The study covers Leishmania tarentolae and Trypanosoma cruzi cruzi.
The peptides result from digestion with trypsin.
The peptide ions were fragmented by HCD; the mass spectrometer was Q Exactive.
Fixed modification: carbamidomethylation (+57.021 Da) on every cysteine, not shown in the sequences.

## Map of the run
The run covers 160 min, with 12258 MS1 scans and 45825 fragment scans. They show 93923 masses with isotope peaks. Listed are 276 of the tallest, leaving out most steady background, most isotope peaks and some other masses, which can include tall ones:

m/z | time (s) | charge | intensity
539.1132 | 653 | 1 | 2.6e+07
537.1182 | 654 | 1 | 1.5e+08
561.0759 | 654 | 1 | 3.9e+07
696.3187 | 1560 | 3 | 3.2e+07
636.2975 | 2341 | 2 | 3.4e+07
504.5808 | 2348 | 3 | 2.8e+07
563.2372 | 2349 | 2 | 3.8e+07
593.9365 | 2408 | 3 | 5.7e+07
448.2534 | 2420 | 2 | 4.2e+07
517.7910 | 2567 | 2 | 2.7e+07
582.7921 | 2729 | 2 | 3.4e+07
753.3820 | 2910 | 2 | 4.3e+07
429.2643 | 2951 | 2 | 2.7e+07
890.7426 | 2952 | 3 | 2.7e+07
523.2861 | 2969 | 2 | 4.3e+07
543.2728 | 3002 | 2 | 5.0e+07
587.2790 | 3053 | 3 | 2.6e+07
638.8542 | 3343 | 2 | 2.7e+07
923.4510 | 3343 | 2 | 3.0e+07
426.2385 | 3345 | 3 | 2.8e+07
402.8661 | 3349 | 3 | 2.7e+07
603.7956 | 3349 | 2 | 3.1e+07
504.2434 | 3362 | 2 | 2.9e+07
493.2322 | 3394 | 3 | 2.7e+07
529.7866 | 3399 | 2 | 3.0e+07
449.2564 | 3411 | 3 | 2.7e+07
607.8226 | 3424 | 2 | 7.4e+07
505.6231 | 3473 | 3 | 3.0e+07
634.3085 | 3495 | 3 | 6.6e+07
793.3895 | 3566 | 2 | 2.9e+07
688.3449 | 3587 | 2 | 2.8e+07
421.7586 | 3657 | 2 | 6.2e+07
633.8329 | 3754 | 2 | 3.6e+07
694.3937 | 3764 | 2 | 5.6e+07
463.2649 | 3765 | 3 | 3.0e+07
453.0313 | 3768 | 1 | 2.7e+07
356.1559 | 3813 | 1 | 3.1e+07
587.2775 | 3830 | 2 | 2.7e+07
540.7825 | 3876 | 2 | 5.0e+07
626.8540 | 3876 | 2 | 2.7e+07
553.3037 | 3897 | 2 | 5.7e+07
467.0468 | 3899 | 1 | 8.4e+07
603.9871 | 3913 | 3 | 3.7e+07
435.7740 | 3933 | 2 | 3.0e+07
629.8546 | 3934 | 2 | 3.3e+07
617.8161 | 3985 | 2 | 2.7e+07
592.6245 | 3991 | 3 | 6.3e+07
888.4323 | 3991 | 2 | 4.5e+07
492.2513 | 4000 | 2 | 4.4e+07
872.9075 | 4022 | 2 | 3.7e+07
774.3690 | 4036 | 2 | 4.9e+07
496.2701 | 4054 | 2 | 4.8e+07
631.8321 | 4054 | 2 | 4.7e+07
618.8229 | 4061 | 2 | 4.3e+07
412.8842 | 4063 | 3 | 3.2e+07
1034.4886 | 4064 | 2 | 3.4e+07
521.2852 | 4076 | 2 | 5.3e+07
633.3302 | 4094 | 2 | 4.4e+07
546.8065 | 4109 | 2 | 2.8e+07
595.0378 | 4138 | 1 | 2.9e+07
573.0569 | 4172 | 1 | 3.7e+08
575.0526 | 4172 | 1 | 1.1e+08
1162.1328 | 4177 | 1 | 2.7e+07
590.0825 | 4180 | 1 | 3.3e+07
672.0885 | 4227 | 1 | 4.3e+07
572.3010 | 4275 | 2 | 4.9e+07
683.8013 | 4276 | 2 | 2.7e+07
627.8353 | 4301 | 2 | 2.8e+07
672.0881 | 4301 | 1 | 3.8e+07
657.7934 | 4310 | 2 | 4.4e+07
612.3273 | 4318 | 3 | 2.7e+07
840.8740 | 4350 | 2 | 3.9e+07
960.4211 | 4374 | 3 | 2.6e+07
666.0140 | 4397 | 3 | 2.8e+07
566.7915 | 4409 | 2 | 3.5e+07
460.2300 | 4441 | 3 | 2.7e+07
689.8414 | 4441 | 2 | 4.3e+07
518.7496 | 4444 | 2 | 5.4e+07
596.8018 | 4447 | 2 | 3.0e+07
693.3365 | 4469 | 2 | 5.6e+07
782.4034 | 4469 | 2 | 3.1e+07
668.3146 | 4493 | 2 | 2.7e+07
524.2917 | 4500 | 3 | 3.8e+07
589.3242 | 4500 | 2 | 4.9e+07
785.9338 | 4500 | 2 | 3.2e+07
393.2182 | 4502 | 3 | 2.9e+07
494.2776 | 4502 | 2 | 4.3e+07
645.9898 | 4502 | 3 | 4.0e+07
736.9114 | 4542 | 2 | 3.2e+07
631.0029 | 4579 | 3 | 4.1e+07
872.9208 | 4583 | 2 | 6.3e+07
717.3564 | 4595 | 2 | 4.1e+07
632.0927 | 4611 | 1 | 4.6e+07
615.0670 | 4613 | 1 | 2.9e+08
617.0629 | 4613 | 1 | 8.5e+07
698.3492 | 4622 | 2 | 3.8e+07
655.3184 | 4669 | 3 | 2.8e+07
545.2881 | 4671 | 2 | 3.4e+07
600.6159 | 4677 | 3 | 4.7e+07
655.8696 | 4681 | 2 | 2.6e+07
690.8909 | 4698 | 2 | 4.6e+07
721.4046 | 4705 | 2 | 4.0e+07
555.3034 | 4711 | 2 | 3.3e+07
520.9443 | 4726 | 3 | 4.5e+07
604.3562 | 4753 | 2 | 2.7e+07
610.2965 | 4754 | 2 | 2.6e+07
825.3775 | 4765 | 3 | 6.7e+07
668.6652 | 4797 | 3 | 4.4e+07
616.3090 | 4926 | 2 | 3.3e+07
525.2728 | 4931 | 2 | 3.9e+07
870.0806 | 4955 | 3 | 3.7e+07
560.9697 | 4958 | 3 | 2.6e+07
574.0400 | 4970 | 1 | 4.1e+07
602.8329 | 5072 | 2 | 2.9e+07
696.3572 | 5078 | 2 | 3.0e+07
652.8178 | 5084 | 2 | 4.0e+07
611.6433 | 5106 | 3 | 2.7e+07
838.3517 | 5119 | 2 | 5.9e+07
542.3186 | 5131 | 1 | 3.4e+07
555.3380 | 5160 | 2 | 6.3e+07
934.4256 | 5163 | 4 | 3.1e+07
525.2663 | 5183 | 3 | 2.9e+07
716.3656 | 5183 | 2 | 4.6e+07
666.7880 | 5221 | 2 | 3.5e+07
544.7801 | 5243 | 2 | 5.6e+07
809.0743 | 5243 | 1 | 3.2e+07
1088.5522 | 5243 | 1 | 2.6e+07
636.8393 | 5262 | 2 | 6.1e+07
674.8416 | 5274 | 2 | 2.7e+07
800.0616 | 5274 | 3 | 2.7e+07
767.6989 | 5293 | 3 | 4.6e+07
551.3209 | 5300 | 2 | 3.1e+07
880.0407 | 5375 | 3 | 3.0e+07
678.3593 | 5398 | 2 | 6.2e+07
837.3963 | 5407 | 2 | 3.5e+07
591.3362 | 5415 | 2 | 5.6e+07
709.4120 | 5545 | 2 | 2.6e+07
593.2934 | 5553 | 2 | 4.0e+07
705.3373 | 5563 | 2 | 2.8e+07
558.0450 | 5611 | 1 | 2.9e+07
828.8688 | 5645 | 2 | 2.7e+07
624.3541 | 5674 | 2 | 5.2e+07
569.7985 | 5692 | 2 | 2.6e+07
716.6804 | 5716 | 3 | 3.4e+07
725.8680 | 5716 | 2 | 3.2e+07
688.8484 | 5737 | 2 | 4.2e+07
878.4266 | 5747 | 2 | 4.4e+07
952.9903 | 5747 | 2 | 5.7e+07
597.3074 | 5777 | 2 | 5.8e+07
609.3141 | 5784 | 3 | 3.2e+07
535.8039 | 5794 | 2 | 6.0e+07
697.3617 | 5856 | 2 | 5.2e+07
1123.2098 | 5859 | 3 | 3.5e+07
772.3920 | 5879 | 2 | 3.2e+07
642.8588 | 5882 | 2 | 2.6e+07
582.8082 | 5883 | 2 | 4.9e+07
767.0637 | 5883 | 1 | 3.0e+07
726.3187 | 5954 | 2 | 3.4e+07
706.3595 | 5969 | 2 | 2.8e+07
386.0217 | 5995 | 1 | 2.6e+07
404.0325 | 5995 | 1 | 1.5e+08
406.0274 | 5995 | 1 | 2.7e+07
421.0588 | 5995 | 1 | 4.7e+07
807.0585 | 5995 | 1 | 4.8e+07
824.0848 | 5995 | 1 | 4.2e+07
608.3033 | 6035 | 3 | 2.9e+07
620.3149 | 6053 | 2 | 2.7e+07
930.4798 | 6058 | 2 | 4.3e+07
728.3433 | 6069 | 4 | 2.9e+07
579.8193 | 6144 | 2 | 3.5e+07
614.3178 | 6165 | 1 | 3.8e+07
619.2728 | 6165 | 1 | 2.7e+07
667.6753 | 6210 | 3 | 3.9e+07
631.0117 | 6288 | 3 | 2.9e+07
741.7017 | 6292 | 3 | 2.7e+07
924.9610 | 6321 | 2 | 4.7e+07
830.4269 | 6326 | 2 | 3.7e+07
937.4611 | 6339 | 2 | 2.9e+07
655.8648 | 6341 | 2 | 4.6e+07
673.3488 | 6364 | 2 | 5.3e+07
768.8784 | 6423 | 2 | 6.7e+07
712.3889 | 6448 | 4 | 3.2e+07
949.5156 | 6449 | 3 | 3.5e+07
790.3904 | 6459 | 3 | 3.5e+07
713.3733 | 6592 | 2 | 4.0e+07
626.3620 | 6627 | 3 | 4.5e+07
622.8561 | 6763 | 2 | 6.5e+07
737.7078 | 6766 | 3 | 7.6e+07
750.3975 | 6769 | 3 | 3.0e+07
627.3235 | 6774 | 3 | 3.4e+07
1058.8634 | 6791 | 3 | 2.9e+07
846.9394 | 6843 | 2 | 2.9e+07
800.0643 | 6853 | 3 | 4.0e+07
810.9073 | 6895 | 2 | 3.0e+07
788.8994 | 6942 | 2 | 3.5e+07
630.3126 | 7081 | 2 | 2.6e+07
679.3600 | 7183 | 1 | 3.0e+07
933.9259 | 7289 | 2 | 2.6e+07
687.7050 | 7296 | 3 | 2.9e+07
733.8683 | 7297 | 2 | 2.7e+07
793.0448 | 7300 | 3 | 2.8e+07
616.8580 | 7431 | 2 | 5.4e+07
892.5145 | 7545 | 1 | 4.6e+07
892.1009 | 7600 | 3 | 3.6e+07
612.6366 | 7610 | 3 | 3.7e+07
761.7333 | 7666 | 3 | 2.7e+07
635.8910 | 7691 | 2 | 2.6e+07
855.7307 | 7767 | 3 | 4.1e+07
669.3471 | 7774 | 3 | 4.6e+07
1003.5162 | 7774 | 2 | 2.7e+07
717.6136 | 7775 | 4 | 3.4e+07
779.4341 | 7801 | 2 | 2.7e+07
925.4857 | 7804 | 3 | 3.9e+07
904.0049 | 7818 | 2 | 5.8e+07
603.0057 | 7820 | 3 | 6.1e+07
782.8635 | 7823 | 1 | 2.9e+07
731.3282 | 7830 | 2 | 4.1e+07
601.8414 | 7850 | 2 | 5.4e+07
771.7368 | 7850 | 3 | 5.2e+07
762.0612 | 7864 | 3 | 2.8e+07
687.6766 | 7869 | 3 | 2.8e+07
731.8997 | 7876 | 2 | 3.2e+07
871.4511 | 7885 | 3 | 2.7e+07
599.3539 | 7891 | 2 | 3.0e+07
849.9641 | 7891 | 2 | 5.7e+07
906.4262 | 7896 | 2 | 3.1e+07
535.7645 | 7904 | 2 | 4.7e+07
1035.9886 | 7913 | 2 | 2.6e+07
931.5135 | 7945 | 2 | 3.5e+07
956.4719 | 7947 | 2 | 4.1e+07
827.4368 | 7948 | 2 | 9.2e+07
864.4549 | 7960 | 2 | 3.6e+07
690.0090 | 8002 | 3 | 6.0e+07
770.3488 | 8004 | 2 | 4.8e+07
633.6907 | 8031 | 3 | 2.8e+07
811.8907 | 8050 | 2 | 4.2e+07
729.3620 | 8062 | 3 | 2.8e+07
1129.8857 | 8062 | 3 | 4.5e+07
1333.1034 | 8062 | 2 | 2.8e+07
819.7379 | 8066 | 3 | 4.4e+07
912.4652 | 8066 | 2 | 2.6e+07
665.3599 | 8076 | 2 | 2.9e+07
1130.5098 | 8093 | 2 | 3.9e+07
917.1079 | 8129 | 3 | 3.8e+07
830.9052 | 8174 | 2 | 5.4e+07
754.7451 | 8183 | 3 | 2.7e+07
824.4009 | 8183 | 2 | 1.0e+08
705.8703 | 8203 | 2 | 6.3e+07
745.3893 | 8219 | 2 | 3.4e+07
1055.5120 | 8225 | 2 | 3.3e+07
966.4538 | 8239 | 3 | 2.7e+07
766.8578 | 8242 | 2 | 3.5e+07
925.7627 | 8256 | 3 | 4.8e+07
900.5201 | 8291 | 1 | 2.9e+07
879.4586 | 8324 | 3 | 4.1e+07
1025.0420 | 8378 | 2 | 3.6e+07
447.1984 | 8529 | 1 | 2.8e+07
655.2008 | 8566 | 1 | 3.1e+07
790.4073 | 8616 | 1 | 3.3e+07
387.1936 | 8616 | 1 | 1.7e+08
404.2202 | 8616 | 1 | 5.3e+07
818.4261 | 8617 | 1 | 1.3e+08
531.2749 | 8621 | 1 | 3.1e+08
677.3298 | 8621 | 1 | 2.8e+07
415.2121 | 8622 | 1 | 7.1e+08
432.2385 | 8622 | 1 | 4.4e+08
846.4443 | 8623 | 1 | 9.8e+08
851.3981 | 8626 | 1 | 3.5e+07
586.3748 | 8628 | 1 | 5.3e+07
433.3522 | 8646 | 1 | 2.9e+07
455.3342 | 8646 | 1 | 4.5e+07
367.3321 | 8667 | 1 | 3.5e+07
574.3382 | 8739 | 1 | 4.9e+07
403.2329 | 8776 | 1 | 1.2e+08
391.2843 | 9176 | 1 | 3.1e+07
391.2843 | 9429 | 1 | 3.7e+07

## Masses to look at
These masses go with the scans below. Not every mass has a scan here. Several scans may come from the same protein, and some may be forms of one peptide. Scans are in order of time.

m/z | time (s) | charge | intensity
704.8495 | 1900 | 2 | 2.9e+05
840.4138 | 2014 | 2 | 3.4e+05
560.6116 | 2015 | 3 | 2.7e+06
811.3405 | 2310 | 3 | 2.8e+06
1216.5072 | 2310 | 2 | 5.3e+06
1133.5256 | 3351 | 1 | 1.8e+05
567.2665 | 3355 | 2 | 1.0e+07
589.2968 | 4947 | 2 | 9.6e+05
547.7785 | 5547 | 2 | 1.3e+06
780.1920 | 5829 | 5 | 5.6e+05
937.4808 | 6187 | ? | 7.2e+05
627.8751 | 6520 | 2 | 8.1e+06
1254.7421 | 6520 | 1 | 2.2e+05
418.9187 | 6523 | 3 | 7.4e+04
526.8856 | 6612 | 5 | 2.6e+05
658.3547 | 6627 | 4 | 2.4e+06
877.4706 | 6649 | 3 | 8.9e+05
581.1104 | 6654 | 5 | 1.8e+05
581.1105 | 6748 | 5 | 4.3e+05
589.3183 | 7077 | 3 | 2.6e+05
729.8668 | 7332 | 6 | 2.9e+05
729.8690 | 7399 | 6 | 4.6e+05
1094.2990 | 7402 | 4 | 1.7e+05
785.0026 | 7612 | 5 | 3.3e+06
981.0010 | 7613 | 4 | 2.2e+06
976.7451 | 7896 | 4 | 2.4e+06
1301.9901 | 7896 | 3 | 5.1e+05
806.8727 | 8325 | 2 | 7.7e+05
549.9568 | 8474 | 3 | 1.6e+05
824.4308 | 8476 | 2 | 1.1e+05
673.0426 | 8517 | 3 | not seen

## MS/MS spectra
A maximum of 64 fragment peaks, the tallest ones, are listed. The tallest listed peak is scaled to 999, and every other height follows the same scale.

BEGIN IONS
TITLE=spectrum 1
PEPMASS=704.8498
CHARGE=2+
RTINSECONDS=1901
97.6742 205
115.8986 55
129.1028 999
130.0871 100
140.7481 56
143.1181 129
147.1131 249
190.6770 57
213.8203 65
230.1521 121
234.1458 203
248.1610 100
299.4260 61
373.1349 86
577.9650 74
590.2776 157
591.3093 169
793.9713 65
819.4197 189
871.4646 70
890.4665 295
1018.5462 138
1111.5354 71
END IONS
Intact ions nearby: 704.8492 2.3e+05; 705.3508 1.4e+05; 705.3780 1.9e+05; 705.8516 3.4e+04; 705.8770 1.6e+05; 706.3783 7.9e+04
Matches:
- DSSTKALDGAGTASK, 90%
Fragment annotation:
y_1 147.1131
y_2 234.1458
y_7 591.3093
y_9 819.4197
y_10 890.4665
y_11 1018.5462
b_6 590.2776
y_1-H2O 129.1028
y_1-NH3 130.0871
b_4-H2O 373.1349
TK internal 230.1521

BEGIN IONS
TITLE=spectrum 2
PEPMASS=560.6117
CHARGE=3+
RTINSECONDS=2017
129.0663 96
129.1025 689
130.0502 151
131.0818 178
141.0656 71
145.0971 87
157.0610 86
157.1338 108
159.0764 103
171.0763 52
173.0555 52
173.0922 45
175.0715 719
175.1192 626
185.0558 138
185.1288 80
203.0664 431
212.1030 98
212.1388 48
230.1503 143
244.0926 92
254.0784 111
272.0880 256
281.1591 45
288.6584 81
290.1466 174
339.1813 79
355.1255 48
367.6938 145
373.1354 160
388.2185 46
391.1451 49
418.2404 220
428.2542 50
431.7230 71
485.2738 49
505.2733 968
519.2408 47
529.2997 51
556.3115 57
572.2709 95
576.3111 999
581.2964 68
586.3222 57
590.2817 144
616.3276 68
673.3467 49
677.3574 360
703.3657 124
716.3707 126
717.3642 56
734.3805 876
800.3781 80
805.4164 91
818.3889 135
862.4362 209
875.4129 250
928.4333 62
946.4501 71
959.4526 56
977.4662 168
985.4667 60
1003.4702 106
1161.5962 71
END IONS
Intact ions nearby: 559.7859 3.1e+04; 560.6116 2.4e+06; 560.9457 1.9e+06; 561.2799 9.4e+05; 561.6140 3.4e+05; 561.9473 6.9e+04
Compared with scan 1, this peptide measures about 271.13 Da heavier. Recurring here: scan 1's b_6. Moved by the same mass: that scan's y_1 to 418.2404 (y_3 here), y_2 to 505.2733 (y_4 here), y_7 to 862.4362 (y_9 here), y_10 to 1161.5962 (y_12 here).
Matches:
- DSSTKALDGAGTASKDR, 99%
Fragment annotation:
y_1 175.1192
y_2 290.1466
y_3 418.2404
y_4 505.2733
y_5 576.3111
y_5++ 288.6584
y_6 677.3574
y_6++ 339.1813
y_7 734.3805
y_7++ 367.6938
y_8 805.4164
y_9 862.4362
y_9++ 431.7230
y_10 977.4662
y_12 1161.5962
y_12++ 581.2964
b_2 203.0664
b_4 391.1451
b_5 519.2408
b_6 590.2817
b_7 703.3657
b_8 818.3889
b_9 875.4129
b_10 946.4501
b_11 1003.4702
y_7-H2O 716.3707
y_10-H2O 959.4526
b_2-H2O 185.0558
b_3-H2O 272.0880
b_4-H2O 373.1354
b_6-H2O 572.2709
b_8-H2O 800.3781
b_10-H2O 928.4333
b_11-H2O 985.4667
a_2 175.0715
GA internal 129.0663
GT-CO internal 131.0818
GT-H2O internal 141.0656
TA-CO internal 145.0971
AL-CO internal 157.1338
GT internal 159.0764
DG internal 173.0555
TA internal 173.0922
AL internal 185.1288
TK-H2O internal 212.1388
TK internal 230.1503
DGA internal 244.0926
STKA internal 388.2185
KALD internal 428.2542

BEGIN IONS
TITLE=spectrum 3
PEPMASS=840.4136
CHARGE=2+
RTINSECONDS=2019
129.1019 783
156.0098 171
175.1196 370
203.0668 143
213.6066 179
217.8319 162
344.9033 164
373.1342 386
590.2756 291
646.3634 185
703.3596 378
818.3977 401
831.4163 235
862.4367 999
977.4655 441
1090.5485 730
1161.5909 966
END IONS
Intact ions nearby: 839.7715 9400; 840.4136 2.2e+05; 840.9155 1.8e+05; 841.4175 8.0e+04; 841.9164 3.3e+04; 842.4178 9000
Same neutral mass as scan 2, in a different charge state and at about the same time. The peaks in common include that scan's b_2, b_6, b_7, b_8, y_1, y_9, y_10 and y_12.
Matches:
- DSSTKALDGAGTASKDR, 90%
Fragment annotation:
y_1 175.1196
y_9 862.4367
y_10 977.4655
y_11 1090.5485
y_12 1161.5909
b_2 203.0668
b_6 590.2756
b_7 703.3596
b_8 818.3977
b_4-H2O 373.1342
precursor-H2O++ 831.4163

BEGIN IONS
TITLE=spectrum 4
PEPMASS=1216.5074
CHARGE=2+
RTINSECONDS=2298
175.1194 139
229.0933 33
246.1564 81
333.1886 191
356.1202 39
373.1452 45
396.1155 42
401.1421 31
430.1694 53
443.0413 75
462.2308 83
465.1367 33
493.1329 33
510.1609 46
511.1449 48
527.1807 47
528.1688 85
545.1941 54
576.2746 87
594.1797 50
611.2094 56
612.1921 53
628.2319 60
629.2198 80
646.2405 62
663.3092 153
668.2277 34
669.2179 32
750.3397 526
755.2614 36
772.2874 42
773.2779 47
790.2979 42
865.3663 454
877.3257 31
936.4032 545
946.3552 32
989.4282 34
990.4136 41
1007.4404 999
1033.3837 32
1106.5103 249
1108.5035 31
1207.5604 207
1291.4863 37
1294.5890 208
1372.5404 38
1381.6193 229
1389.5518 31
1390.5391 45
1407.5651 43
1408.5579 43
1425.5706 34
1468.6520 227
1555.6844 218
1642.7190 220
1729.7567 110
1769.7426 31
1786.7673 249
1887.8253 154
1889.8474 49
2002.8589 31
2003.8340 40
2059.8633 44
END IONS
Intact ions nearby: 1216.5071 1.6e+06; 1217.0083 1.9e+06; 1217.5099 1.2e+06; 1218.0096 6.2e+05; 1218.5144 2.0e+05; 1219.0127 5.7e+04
Matches:
- GSNNGDTGSSSSSSTVAADSSNESAR, 99%
Fragment annotation:
y_1 175.1194
y_2 246.1564
y_3 333.1886
y_4 462.2308
y_5 576.2746
y_6 663.3092
y_7 750.3397
y_8 865.3663
y_9 936.4032
y_10 1007.4404
y_11 1106.5103
y_12 1207.5604
y_13 1294.5890
y_14 1381.6193
y_15 1468.6520
y_16 1555.6844
y_17 1642.7190
y_18 1729.7567
y_19 1786.7673
y_20 1887.8253
y_21 2002.8589
y_22 2059.8633
b_4 373.1452
b_5 430.1694
b_6 545.1941
b_7 646.2405
b_9 790.2979
b_10 877.3257
b_16 1425.5706
y_10-H2O 989.4282
y_10-NH3 990.4136
y_19-NH3 1769.7426
b_4-NH3 356.1202
b_6-H2O 527.1807
b_6-NH3 528.1688
b_7-H2O 628.2319
b_7-NH3 629.2198
b_9-H2O 772.2874
b_9-NH3 773.2779
b_11-H2O 946.3552
b_12-H2O 1033.3837
b_16-H2O 1407.5651
b_16-NH3 1408.5579
NN internal 229.0933
NNGD internal 401.1421

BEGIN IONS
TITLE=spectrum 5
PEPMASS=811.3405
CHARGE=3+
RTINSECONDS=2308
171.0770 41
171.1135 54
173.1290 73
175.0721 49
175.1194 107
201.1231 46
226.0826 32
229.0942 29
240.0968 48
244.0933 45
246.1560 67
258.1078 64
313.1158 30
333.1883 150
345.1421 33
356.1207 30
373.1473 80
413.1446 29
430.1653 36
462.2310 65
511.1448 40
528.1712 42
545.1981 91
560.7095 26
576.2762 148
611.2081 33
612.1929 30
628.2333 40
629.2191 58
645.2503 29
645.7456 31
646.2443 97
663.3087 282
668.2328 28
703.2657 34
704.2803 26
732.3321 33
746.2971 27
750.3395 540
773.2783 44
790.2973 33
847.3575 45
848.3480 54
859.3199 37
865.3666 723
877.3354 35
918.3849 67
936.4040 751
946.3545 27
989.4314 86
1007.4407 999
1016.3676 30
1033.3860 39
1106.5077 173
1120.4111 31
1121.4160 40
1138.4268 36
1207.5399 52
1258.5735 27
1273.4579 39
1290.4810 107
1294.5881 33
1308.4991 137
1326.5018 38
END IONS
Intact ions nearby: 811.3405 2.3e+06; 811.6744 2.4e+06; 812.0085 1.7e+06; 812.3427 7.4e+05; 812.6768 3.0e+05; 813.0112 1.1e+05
The same neutral mass as scan 4, in a different charge state and at about the same time. Recurring here: that scan's y_5, y_6, y_7, y_8, y_9, y_10, y_11 and y_13.
Matches:
- GSNNGDTGSSSSSSTVAADSSNESAR, 99%
Fragment annotation:
y_1 175.1194
y_2 246.1560
y_3 333.1883
y_4 462.2310
y_5 576.2762
y_6 663.3087
y_7 750.3395
y_8 865.3666
y_9 936.4040
y_10 1007.4407
y_11 1106.5077
y_13 1294.5881
b_4 373.1473
b_5 430.1653
b_6 545.1981
b_7 646.2443
b_8 703.2657
b_9 790.2973
b_10 877.3354
b_13 1138.4268
b_15 1326.5018
y_7-H2O 732.3321
y_8-H2O 847.3575
y_8-NH3 848.3480
y_9-H2O 918.3849
y_10-H2O 989.4314
b_4-NH3 356.1207
b_5-NH3 413.1446
b_6-NH3 528.1712
b_7-H2O 628.2333
b_7-NH3 629.2191
b_9-NH3 773.2783
b_10-H2O 859.3199
b_11-H2O 946.3545
b_12-H2O 1033.3860
b_13-H2O 1120.4111
b_15-H2O 1308.4991
VA internal 171.1135
TV-CO internal 173.1290
SS internal 175.0721
TV internal 201.1231
NE-H2O internal 226.0826
NN internal 229.0942
NE internal 244.0933
AAD internal 258.1078
AADS internal 345.1421
b_13-H2O isotope 1121.4160

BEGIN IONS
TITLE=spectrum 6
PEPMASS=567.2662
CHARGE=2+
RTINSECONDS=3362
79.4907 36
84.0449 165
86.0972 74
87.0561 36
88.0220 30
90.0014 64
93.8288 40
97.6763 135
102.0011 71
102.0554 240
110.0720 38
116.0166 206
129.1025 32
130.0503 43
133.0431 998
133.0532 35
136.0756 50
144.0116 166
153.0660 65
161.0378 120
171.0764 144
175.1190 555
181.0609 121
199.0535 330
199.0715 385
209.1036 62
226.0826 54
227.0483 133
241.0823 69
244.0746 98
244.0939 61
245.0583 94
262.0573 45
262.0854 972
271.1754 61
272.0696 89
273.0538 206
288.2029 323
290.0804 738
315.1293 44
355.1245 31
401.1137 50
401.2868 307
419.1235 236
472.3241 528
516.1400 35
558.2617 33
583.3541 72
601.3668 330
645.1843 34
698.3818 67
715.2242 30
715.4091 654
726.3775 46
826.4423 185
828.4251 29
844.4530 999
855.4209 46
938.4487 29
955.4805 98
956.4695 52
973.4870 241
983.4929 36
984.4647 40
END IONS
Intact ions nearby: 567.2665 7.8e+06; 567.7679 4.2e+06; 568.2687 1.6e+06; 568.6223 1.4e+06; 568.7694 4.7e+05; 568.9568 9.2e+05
Matches:
- CEENEALLR, 99%
Fragment annotation:
y_1 175.1190
y_2 288.2029
y_3 401.2868
y_4 472.3241
y_5 601.3668
y_6 715.4091
y_7 844.4530
y_8 973.4870
b_2 290.0804
b_3 419.1235
y_2-NH3 271.1754
y_5-H2O 583.3541
y_6-NH3 698.3818
y_7-H2O 826.4423
y_8-H2O 955.4805
y_8-NH3 956.4695
b_2-H2O 272.0696
b_3-H2O 401.1137
b_4-NH3 516.1400
b_5-NH3 645.1843
a_1 133.0431
a_2 262.0854
precursor-H2O++ 558.2617
EN-H2O internal 226.0826
EN internal 244.0939
NEA internal 315.1293
E-H2O immonium 84.0449
L/I immonium 86.0972
N immonium 87.0561
E immonium 102.0554

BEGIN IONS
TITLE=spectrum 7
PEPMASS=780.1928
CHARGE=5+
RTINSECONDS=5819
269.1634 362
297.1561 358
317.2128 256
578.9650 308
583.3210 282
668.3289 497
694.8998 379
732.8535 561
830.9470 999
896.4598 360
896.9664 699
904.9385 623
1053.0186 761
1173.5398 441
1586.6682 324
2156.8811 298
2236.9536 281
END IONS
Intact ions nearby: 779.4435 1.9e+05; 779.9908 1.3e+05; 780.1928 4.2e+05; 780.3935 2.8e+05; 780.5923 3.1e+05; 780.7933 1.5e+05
Matches:
- FPKAQAYLTRPSASAAMPGAAGSSLEGAGSYGGAQQQRR selected as M+1, 60%
Fragment annotation:
y_13++ 668.3289
y_14++ 732.8535
y_18++ 904.9385
y_22++ 1053.0186
b_16++ 830.9470
b_17++ 896.4598
PGAA internal 297.1561
b_17++ isotope 896.9664

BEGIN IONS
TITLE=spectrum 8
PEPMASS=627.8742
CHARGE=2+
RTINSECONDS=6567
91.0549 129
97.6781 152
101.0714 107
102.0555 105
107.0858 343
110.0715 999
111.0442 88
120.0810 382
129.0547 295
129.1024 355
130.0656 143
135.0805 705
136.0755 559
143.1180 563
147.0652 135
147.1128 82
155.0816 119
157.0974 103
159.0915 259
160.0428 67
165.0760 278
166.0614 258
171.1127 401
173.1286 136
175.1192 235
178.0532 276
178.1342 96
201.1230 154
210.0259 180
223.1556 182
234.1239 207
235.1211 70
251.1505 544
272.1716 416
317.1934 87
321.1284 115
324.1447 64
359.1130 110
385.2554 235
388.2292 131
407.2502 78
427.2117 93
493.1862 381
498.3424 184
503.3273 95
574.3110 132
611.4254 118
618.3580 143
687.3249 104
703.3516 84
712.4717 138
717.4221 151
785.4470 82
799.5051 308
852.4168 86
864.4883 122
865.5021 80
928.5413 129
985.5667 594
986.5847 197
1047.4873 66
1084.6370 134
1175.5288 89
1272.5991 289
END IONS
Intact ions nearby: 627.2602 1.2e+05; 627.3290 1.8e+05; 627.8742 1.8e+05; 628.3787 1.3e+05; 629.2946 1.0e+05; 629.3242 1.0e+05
Matches:
- GIVGESTLIIPR, 99%
Fragment annotation:
y_1 175.1192
y_2 272.1716
y_3 385.2554
y_4 498.3424
y_5 611.4254
y_6 712.4717
y_7 799.5051
y_8 928.5413
y_9 985.5667
y_10 1084.6370
b_2 171.1127
a_2 143.1180
E immonium 102.0555

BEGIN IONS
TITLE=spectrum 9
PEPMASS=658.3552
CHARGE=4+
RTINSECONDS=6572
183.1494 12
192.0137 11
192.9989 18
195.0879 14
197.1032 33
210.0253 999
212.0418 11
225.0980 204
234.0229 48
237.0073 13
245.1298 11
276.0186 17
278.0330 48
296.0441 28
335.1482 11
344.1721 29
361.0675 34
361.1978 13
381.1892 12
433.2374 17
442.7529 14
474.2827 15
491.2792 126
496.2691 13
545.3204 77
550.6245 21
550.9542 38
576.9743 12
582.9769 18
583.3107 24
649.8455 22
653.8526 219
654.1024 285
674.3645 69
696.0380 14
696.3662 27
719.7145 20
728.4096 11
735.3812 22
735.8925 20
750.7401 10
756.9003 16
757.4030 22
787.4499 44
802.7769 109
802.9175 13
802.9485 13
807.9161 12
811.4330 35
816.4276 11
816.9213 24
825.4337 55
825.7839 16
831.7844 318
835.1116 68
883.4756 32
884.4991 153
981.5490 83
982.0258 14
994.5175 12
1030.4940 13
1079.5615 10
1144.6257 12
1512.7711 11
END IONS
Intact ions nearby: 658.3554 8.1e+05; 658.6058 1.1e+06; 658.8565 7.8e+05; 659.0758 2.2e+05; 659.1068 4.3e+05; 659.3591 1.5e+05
Matches:
- HSGVATVGRPRPPSSYPPIEALWR, 99%
Fragment annotation:
y_2 361.1978
y_3 474.2827
y_4 545.3204
y_5 674.3645
y_6 787.4499
y_7 884.4991
y_7++ 442.7529
y_8 981.5490
y_8++ 491.2792
y_9 1144.6257
y_13 1512.7711
y_13++ 756.9003
y_15++ 883.4756
y_20+++ 750.7401
y_22+++ 802.7769
y_23+++ 831.7844
b_2 225.0980
b_4 381.1892
b_9++ 433.2374
b_15+++ 496.2691
b_16++ 825.4337
b_16+++ 550.6245
b_17+++ 582.9769
b_20+++ 696.0380
b_21+++ 719.7145
b_22+++ 757.4030
y_2-NH3 344.1721
b_15-NH3++ 735.3812
b_16-H2O++ 816.4276
b_16-NH3++ 816.9213
a_2 197.1032
precursor-H2O++++ 653.8526
precursor-NH3++++ 654.1024
b_16+++ isotope 550.9542
b_17+++ isotope 583.3107
b_20+++ isotope 696.3662

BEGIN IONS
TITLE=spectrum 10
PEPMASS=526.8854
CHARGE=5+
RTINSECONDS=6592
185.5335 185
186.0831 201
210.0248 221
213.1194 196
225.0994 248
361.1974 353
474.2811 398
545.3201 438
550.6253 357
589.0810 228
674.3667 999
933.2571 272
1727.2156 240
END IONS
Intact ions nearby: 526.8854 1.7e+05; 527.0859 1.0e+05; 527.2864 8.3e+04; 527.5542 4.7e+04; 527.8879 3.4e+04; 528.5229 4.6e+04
Same neutral mass as scan 9, in a different charge state and at about the same time. Shared peaks include that scan's b_2, b_16+++, y_2, y_3, y_4 and y_5.
Matches:
- HSGVATVGRPRPPSSYPPIEALWR, 90%
Fragment annotation:
y_2 361.1974
y_3 474.2811
y_4 545.3201
y_5 674.3667
b_2 225.0994
b_16+++ 550.6253

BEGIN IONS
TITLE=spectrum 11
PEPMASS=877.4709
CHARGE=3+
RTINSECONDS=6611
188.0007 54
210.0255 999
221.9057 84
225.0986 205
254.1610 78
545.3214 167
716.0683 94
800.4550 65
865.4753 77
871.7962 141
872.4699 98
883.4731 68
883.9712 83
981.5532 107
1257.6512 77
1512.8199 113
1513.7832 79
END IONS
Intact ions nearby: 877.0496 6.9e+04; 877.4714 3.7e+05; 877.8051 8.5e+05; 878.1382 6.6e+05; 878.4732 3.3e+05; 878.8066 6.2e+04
Same neutral mass as scan 9, at another charge. The peaks in common include that scan's b_2, y_4, y_8 and y_15++.
Matches:
- HSGVATVGRPRPPSSYPPIEALWR, 60%
Fragment annotation:
y_4 545.3214
y_8 981.5532
y_15++ 883.4731
b_2 225.0986
precursor-NH3+++ 871.7962
y_15++ isotope 883.9712

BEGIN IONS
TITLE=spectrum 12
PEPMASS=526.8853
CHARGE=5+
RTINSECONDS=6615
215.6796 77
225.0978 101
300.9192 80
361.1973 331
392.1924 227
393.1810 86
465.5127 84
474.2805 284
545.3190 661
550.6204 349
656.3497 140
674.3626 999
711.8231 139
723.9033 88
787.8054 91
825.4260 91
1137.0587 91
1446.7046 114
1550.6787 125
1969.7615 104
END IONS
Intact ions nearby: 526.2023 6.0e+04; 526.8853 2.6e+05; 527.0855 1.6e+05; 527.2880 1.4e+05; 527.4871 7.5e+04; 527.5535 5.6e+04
The same precursor as scan 10 and at about the same time. Shared peaks include scan 10's b_2, b_16+++, y_2, y_3, y_4 and y_5.
Matches:
- HSGVATVGRPRPPSSYPPIEALWR, 90%
Fragment annotation:
y_2 361.1973
y_3 474.2805
y_4 545.3190
y_5 674.3626
b_2 225.0978
b_16++ 825.4260
b_16+++ 550.6204
y_5-H2O 656.3497

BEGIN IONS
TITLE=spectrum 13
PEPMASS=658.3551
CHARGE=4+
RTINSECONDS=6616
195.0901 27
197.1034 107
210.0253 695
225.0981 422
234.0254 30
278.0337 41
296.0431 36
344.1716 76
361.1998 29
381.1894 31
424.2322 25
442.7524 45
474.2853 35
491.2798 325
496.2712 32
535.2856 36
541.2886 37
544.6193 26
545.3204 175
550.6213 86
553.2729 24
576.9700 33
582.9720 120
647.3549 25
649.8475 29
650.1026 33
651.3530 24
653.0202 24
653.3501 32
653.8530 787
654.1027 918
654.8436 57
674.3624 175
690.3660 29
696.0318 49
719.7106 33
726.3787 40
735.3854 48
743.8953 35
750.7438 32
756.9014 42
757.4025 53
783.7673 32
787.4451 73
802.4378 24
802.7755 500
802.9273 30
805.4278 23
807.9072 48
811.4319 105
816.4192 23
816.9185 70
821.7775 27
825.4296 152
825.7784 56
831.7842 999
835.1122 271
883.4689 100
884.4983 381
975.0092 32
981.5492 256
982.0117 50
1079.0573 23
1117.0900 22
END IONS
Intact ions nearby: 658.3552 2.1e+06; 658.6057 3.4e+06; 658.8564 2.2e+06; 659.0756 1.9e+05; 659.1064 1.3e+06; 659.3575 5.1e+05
Same precursor as scan 9. The peaks in common include scan 9's y_7++, y_8, y_8++, y_13++, y_15++, y_20+++, y_22+++ and y_23+++.
Matches:
- HSGVATVGRPRPPSSYPPIEALWR, 99%
Fragment annotation:
y_2 361.1998
y_3 474.2853
y_4 545.3204
y_5 674.3624
y_6 787.4451
y_7 884.4983
y_7++ 442.7524
y_8 981.5492
y_8++ 491.2798
y_13++ 756.9014
y_15++ 883.4689
y_20+++ 750.7438
y_21+++ 783.7673
y_22+++ 802.7755
y_23+++ 831.7842
b_2 225.0981
b_4 381.1894
b_6 553.2729
b_15++ 743.8953
b_15+++ 496.2712
b_16++ 825.4296
b_16+++ 550.6213
b_17+++ 582.9720
b_19+++ 653.0202
b_20+++ 696.0318
b_21++ 1079.0573
b_21+++ 719.7106
b_22+++ 757.4025
y_2-NH3 344.1716
y_20-NH3++ 1117.0900
b_9-H2O++ 424.2322
b_15-NH3++ 735.3854
b_16-H2O++ 816.4192
b_16-NH3++ 816.9185
a_2 197.1034
precursor-H2O++++ 653.8530
precursor-NH3++++ 654.1027
b_19+++ isotope 653.3501

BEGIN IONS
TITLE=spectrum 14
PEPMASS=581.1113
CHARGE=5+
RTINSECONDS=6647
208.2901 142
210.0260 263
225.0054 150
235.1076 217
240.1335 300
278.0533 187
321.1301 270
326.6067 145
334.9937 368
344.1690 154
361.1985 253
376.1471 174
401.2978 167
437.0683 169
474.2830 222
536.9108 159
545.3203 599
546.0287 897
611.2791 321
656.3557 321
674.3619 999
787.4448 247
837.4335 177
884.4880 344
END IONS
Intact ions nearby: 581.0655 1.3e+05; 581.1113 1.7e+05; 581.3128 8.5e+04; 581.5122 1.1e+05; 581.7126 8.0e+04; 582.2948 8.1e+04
Relative to scan 9, this peptide measures about 271.13 Da heavier. Shared peaks include scan 9's y_2, y_3, y_4, y_5 and y_6.
Matches:
- DRHSGVATVGRPRPPSSYPPIEALWR, 60%
Fragment annotation:
y_2 361.1985
y_3 474.2830
y_4 545.3203
y_5 674.3619
y_6 787.4448
y_2-NH3 344.1690
y_5-H2O 656.3557

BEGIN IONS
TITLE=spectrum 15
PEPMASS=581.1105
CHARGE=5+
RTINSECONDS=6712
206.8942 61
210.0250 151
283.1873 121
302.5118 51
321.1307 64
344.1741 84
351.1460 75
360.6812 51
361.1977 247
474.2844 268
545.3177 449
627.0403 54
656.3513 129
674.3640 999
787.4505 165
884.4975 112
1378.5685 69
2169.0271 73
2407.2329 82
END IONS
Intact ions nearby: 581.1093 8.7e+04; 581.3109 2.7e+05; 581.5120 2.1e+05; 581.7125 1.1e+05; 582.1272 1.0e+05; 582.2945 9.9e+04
Relative to scan 9, this peptide measures about 271.12 Da heavier. The peaks in common include scan 9's y_2, y_3, y_4, y_5, y_6 and y_7.
Matches:
- DRHSGVATVGRPRPPSSYPPIEALWR, 60%
Fragment annotation:
y_2 361.1977
y_3 474.2844
y_4 545.3177
y_5 674.3640
y_6 787.4505
y_7 884.4975
y_2-NH3 344.1741
y_5-H2O 656.3513

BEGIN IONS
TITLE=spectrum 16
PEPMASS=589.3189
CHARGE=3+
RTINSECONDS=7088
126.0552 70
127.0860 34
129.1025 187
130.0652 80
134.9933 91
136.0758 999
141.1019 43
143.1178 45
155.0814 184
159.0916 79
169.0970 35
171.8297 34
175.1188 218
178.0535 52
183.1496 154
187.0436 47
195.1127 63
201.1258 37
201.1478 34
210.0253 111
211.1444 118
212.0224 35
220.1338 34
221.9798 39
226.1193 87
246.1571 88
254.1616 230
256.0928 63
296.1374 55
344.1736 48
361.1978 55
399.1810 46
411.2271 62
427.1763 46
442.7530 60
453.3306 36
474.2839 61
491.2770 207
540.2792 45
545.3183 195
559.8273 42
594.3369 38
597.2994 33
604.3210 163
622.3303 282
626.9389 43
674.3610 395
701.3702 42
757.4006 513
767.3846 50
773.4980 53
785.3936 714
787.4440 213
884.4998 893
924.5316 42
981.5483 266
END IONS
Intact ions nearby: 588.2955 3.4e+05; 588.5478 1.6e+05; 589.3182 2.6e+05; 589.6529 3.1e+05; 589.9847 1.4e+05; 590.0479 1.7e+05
Compared with scan 12, the neutral mass is about 864.46 Da lighter. Shared peaks include scan 12's y_2, y_3, y_4 and y_5.
Matches:
- PRPPSSYPPIEALWR, 99%
Fragment annotation:
y_1 175.1188
y_2 361.1978
y_3 474.2839
y_4 545.3183
y_5 674.3610
y_6 787.4440
y_7 884.4998
y_7++ 442.7530
y_8 981.5483
y_8++ 491.2770
b_2 254.1616
b_6 622.3303
b_7 785.3936
y_2-NH3 344.1736
b_6-H2O 604.3210
b_7-H2O 767.3846
a_6 594.3369
a_7 757.4006
PI-CO internal 183.1496
PP internal 195.1127
PI internal 211.1444
Y immonium 136.0758
W immonium 159.0916

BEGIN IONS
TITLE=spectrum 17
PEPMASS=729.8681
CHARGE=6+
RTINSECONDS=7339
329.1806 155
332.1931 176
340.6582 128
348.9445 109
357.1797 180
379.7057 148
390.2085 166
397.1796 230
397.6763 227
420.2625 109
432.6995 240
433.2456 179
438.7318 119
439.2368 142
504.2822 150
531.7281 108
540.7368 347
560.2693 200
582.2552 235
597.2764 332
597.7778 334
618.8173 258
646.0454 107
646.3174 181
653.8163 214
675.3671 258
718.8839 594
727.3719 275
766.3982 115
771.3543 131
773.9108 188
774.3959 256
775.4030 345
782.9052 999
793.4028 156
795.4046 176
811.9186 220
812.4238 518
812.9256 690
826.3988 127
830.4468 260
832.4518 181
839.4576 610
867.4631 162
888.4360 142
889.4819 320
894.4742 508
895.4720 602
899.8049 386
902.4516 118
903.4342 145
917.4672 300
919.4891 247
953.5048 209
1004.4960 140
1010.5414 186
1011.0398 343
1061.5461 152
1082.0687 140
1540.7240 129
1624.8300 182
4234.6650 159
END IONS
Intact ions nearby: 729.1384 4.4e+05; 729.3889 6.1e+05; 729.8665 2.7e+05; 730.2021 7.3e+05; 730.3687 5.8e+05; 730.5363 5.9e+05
Matches:
- CHRQPNASELLFSHPPPKDEQEVLQSLYRPGSATATQGK, 99%
Fragment annotation:
y_3 332.1931
y_4 433.2456
y_5 504.2822
y_10 917.4672
y_12++ 618.8173
y_13++ 675.3671
y_14++ 718.8839
y_15++ 782.9052
y_16++ 839.4576
y_18++ 953.5048
y_20++ 1082.0687
y_24+++ 867.4631
y_25+++ 899.8049
b_4 582.2552
b_6++ 397.1796
b_7++ 432.6995
b_9++ 540.7368
b_10++ 597.2764
b_11++ 653.8163
b_13 1540.7240
y_15-H2O++ 773.9108
y_15-NH3++ 774.3959
y_16-H2O++ 830.4468
b_9-H2O++ 531.7281
LQS internal 329.1806
QEV internal 357.1797
PPPK internal 420.2625
b_10++ isotope 597.7778

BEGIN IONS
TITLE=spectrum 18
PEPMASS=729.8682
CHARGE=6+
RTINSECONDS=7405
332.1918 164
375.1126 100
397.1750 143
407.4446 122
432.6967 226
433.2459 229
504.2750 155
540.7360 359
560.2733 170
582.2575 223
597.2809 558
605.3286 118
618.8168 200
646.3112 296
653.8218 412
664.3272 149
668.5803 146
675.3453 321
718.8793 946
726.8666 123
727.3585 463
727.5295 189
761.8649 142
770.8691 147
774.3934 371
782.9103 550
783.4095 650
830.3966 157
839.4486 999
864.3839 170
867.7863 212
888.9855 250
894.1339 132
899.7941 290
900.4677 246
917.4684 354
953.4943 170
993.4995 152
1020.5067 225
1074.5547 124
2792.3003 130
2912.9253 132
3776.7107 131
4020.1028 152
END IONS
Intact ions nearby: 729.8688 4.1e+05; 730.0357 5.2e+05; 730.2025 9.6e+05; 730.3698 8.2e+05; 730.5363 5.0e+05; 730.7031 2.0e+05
Same precursor as scan 17. Shared peaks include scan 17's y_5, y_10, y_12++, y_14++, y_15++, y_16++, y_18++ and y_25+++.
Matches:
- CHRQPNASELLFSHPPPKDEQEVLQSLYRPGSATATQGK, 99%
Fragment annotation:
y_3 332.1918
y_4 433.2459
y_5 504.2750
y_6 605.3286
y_10 917.4684
y_12++ 618.8168
y_14++ 718.8793
y_15++ 782.9103
y_16++ 839.4486
y_17++ 888.9855
y_18++ 953.4943
y_25+++ 899.7941
b_4 582.2575
b_6++ 397.1750
b_7 864.3839
b_7++ 432.6967
b_9++ 540.7360
b_10++ 597.2809
b_11++ 653.8218
b_12++ 727.3585
b_13++ 770.8691
y_15-NH3++ 774.3934
b_13-H2O++ 761.8649
b_14-H2O++ 830.3966
precursor-H2O^6 726.8666
PPPKDE internal 664.3272
y_15++ isotope 783.4095

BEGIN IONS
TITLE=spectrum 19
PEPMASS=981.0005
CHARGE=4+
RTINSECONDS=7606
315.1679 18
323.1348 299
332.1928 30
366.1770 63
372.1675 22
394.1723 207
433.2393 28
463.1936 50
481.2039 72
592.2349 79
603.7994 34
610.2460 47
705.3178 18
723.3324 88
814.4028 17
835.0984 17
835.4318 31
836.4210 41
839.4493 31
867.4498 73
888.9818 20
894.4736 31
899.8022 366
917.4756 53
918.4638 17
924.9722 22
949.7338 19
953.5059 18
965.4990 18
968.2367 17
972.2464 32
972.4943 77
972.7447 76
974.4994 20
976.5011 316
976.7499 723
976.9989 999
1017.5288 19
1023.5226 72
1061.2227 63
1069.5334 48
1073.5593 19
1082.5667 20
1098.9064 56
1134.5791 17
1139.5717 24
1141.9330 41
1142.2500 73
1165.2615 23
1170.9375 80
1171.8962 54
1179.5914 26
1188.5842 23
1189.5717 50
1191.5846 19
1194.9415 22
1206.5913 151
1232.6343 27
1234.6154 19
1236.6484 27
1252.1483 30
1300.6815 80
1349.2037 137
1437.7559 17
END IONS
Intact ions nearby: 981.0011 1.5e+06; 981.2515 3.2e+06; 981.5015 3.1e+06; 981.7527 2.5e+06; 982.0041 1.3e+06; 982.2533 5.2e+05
Relative to scan 17, the neutral mass is about 453.19 Da lighter. The peaks in common include that scan's y_3, y_4, y_10, y_16++, y_18++, y_24+++ and y_25+++.
Matches:
- QPNASELLFSHPPPKDEQEVLQSLYRPGSATATQGK, 99%
Fragment annotation:
y_3 332.1928
y_4 433.2393
y_10 917.4756
y_11 1073.5593
y_12 1236.6484
y_16++ 839.4493
y_17++ 888.9818
y_18++ 953.5059
y_19++ 1017.5288
y_21++ 1139.5717
y_23++ 1252.1483
y_23+++ 835.0984
y_24++ 1300.6815
y_24+++ 867.4498
y_25++ 1349.2037
y_25+++ 899.8022
y_27+++ 974.4994
y_28+++ 1023.5226
y_29+++ 1061.2227
y_30+++ 1098.9064
y_31+++ 1141.9330
y_32+++ 1170.9375
y_34+++ 1232.6343
b_29+++ 1082.5667
y_3-NH3 315.1679
b_3-NH3 323.1348
b_4-NH3 394.1723
b_5-NH3 481.2039
b_6-NH3 610.2460
b_7-NH3 723.3324
b_8-H2O 835.4318
b_8-NH3 836.4210
b_10-H2O 1069.5334
b_11-H2O 1206.5913
b_11-H2O++ 603.7994
b_22-NH3++ 1234.6154
precursor-H2O++++ 976.5011
precursor-NH3++++ 976.7499
FSH internal 372.1675
precursor-NH3++++ isotope 976.9989

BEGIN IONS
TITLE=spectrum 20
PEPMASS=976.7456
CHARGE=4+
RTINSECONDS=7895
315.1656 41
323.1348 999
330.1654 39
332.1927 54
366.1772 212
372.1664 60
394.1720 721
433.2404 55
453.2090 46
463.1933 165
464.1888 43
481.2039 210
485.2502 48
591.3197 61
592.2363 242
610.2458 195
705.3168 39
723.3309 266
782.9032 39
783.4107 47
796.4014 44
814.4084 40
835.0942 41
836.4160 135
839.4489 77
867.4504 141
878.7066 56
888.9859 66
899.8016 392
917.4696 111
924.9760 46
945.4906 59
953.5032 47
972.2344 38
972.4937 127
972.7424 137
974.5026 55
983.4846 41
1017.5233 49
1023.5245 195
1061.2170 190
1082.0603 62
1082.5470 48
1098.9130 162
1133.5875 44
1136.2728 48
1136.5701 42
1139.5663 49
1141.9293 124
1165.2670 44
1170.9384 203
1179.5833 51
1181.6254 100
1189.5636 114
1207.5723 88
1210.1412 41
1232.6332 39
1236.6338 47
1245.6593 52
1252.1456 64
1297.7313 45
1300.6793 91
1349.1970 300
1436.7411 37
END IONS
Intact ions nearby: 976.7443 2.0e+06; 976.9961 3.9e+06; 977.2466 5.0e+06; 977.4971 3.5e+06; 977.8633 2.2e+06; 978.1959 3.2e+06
Compared with scan 19, this peptide measures about 17.02 Da lighter. Recurring here: that scan's y_25+++, y_27+++, y_28+++, y_29+++, y_30+++, y_31+++, y_32+++ and y_34+++.
Matches:
- [Gln->pyro-Glu]-QPNASELLFSHPPPKDEQEVLQSLYRPGSATATQGK, 99%
Fragment annotation:
y_3 332.1927
y_4 433.2404
y_10 917.4696
y_12 1236.6338
y_14 1436.7411
y_15++ 782.9032
y_16++ 839.4489
y_17++ 888.9859
y_18++ 953.5032
y_19++ 1017.5233
y_20++ 1082.0603
y_21++ 1139.5663
y_23++ 1252.1456
y_23+++ 835.0942
y_24++ 1300.6793
y_24+++ 867.4504
y_25++ 1349.1970
y_25+++ 899.8016
y_26+++ 945.4906
y_27+++ 974.5026
y_28+++ 1023.5245
y_29+++ 1061.2170
y_30+++ 1098.9130
y_31+++ 1141.9293
y_32+++ 1170.9384
y_34+++ 1232.6332
b_3 323.1348
b_4 394.1720
b_5 481.2039
b_6 610.2458
b_7 723.3309
b_8 836.4160
b_9 983.4846
b_11 1207.5723
y_3-NH3 315.1656
b_5-H2O 463.1933
b_6-H2O 592.2363
b_7-H2O 705.3168
b_11-H2O 1189.5636
a_4 366.1772
a_5 453.2090
a_11 1179.5833
precursor-H2O++++ 972.2344
precursor-NH3++++ 972.4937
SEL internal 330.1654
FSH internal 372.1664
LFSH internal 485.2502
y_15++ isotope 783.4107
precursor-NH3++++ isotope 972.7424

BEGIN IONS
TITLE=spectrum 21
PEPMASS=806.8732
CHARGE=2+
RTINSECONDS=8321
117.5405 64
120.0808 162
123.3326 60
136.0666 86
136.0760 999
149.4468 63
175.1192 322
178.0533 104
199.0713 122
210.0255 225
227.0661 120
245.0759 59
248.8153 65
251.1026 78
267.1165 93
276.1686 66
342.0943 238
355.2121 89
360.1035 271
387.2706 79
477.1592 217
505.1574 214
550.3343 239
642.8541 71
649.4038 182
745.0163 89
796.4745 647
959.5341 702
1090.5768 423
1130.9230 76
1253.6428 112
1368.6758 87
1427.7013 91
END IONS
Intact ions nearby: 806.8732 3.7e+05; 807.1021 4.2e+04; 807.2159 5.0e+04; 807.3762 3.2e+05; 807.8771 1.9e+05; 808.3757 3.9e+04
Matches:
- EDDYMYFVYLVR, 99%
Fragment annotation:
y_1 175.1192
y_3 387.2706
y_4 550.3343
y_5 649.4038
y_6 796.4745
y_7 959.5341
y_8 1090.5768
y_9 1253.6428
y_10 1368.6758
b_2 245.0759
b_3 360.1035
b_2-H2O 227.0661
b_3-H2O 342.0943
b_4-H2O 505.1574
F immonium 120.0808
Y immonium 136.0760

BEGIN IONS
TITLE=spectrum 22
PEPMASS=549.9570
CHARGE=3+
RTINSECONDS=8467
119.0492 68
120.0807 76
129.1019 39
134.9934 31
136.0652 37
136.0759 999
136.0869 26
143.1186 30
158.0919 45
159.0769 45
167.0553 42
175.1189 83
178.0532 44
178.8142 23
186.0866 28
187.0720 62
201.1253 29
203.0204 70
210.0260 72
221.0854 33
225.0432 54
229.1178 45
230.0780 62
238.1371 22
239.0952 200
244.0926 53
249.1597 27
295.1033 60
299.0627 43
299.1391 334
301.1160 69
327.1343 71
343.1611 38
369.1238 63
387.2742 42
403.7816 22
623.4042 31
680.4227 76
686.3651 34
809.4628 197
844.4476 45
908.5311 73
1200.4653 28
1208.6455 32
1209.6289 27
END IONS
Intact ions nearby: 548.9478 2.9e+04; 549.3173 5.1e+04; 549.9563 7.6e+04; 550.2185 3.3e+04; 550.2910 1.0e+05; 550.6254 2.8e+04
Matches:
- YYIDNAVEGHVVLR, 99%
Fragment annotation:
y_1 175.1189
y_3 387.2742
y_5 623.4042
y_6 680.4227
y_7 809.4628
y_8 908.5311
y_11 1208.6455
b_2 327.1343
y_1-NH3 158.0919
a_2 299.1391
EG-CO internal 159.0769
NA internal 186.0866
EG internal 187.0720
ID-CO internal 201.1253
ID internal 229.1178
DN internal 230.0780
DNA internal 301.1160
IDN internal 343.1611
Y immonium 136.0759

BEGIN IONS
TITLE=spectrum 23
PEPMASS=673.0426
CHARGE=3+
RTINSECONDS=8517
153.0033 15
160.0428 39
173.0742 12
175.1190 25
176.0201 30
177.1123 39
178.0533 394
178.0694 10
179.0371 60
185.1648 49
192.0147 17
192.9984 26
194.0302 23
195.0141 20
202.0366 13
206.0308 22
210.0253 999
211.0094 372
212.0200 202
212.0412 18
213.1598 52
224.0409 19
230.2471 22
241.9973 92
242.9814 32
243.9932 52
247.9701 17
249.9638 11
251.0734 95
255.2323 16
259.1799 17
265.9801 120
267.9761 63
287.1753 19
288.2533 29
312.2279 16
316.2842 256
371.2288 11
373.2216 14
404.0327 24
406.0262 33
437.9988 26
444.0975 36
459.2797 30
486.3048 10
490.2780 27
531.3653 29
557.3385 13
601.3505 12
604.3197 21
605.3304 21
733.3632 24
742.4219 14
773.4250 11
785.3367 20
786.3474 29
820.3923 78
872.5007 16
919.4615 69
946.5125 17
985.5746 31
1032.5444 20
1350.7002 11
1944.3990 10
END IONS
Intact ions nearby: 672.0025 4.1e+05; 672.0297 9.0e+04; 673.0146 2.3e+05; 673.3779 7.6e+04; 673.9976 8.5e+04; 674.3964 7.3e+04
Matches:
- VLVFGELNLLVSENPFAR, 90%
Fragment annotation:
y_1 175.1190
y_4 490.2780
y_5 604.3197
y_6 733.3632
y_7 820.3923
y_8 919.4615
y_9 1032.5444
b_2 213.1598
b_3 312.2279
b_9 985.5746
a_2 185.1648

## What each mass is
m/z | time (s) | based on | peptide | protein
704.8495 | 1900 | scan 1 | DSSTKALDGAGTASK | Mitochondrial RNA binding complex 1 subunit (A0A640KWS6)
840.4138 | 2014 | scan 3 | DSSTKALDGAGTASKDR | Mitochondrial RNA binding complex 1 subunit (A0A640KWS6)
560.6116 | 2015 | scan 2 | DSSTKALDGAGTASKDR | Mitochondrial RNA binding complex 1 subunit (A0A640KWS6)
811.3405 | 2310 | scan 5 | GSNNGDTGSSSSSSTVAADSSNESAR | Mitochondrial RNA binding complex 1 subunit (A0A640KWS6)
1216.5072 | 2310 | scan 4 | GSNNGDTGSSSSSSTVAADSSNESAR | Mitochondrial RNA binding complex 1 subunit (A0A640KWS6)
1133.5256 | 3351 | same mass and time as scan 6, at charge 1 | CEENEALLR | Mitochondrial RNA binding complex 1 subunit (A0A640KWS6)
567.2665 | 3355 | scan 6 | CEENEALLR | Mitochondrial RNA binding complex 1 subunit (A0A640KWS6)
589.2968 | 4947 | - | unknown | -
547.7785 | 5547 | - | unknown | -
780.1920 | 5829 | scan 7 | FPKAQAYLTRPSASAAMPGAAGSSLEGAGSYGGAQQQRR selected as M+1 (uncertain) | Mitochondrial RNA binding complex 1 subunit (A0A640KWS6), if the peptide is right
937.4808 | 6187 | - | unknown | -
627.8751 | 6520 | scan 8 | GIVGESTLIIPR | Mitochondrial RNA binding complex 1 subunit (A0A640KWS6)
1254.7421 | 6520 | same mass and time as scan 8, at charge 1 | GIVGESTLIIPR | Mitochondrial RNA binding complex 1 subunit (A0A640KWS6)
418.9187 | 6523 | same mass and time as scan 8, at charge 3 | GIVGESTLIIPR | Mitochondrial RNA binding complex 1 subunit (A0A640KWS6)
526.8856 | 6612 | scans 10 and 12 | HSGVATVGRPRPPSSYPPIEALWR | Mitochondrial RNA binding complex 1 subunit (A0A640KWS6)
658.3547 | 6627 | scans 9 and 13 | HSGVATVGRPRPPSSYPPIEALWR | Mitochondrial RNA binding complex 1 subunit (A0A640KWS6)
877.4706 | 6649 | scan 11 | HSGVATVGRPRPPSSYPPIEALWR (uncertain) | Mitochondrial RNA binding complex 1 subunit (A0A640KWS6), if the peptide is right
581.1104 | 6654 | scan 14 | DRHSGVATVGRPRPPSSYPPIEALWR (uncertain) | Mitochondrial RNA binding complex 1 subunit (A0A640KWS6), if the peptide is right
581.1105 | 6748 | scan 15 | DRHSGVATVGRPRPPSSYPPIEALWR (uncertain) | Mitochondrial RNA binding complex 1 subunit (A0A640KWS6), if the peptide is right
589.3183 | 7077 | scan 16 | PRPPSSYPPIEALWR | Mitochondrial RNA binding complex 1 subunit (A0A640KWS6)
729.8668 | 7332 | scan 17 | CHRQPNASELLFSHPPPKDEQEVLQSLYRPGSATATQGK | Mitochondrial RNA binding complex 1 subunit (A0A640KWS6)
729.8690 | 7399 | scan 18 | CHRQPNASELLFSHPPPKDEQEVLQSLYRPGSATATQGK | Mitochondrial RNA binding complex 1 subunit (A0A640KWS6)
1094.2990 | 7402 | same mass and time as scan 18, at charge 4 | CHRQPNASELLFSHPPPKDEQEVLQSLYRPGSATATQGK | Mitochondrial RNA binding complex 1 subunit (A0A640KWS6)
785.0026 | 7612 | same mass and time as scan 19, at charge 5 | QPNASELLFSHPPPKDEQEVLQSLYRPGSATATQGK | Mitochondrial RNA binding complex 1 subunit (A0A640KWS6)
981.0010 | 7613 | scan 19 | QPNASELLFSHPPPKDEQEVLQSLYRPGSATATQGK | Mitochondrial RNA binding complex 1 subunit (A0A640KWS6)
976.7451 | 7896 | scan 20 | [Gln->pyro-Glu]-QPNASELLFSHPPPKDEQEVLQSLYRPGSATATQGK | Mitochondrial RNA binding complex 1 subunit (A0A640KWS6)
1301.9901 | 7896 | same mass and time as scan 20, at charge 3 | [Gln->pyro-Glu]-QPNASELLFSHPPPKDEQEVLQSLYRPGSATATQGK | Mitochondrial RNA binding complex 1 subunit (A0A640KWS6)
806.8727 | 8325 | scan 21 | EDDYMYFVYLVR | Mitochondrial RNA binding complex 1 subunit (A0A640KWS6)
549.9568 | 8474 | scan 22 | YYIDNAVEGHVVLR | Mitochondrial RNA binding complex 1 subunit (A0A640KWS6)
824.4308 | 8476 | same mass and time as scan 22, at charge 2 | YYIDNAVEGHVVLR | Mitochondrial RNA binding complex 1 subunit (A0A640KWS6)
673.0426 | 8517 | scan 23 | VLVFGELNLLVSENPFAR | Mitochondrial RNA binding complex 1 subunit (A0A640KWS6)

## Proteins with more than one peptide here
- Scans 1, 2, 3, 4, 5, 6, 8, 9, 10, 12, 13, 16, 17, 18, 19, 20, 21, 22 and 23: 12 peptides of Mitochondrial RNA binding complex 1 subunit (LtaPh_3327400, A0A640KWS6). These scans cover residues 347-396 and 398-518 of its 845 residues. Scans 7, 11, 14 and 15 may belong here too.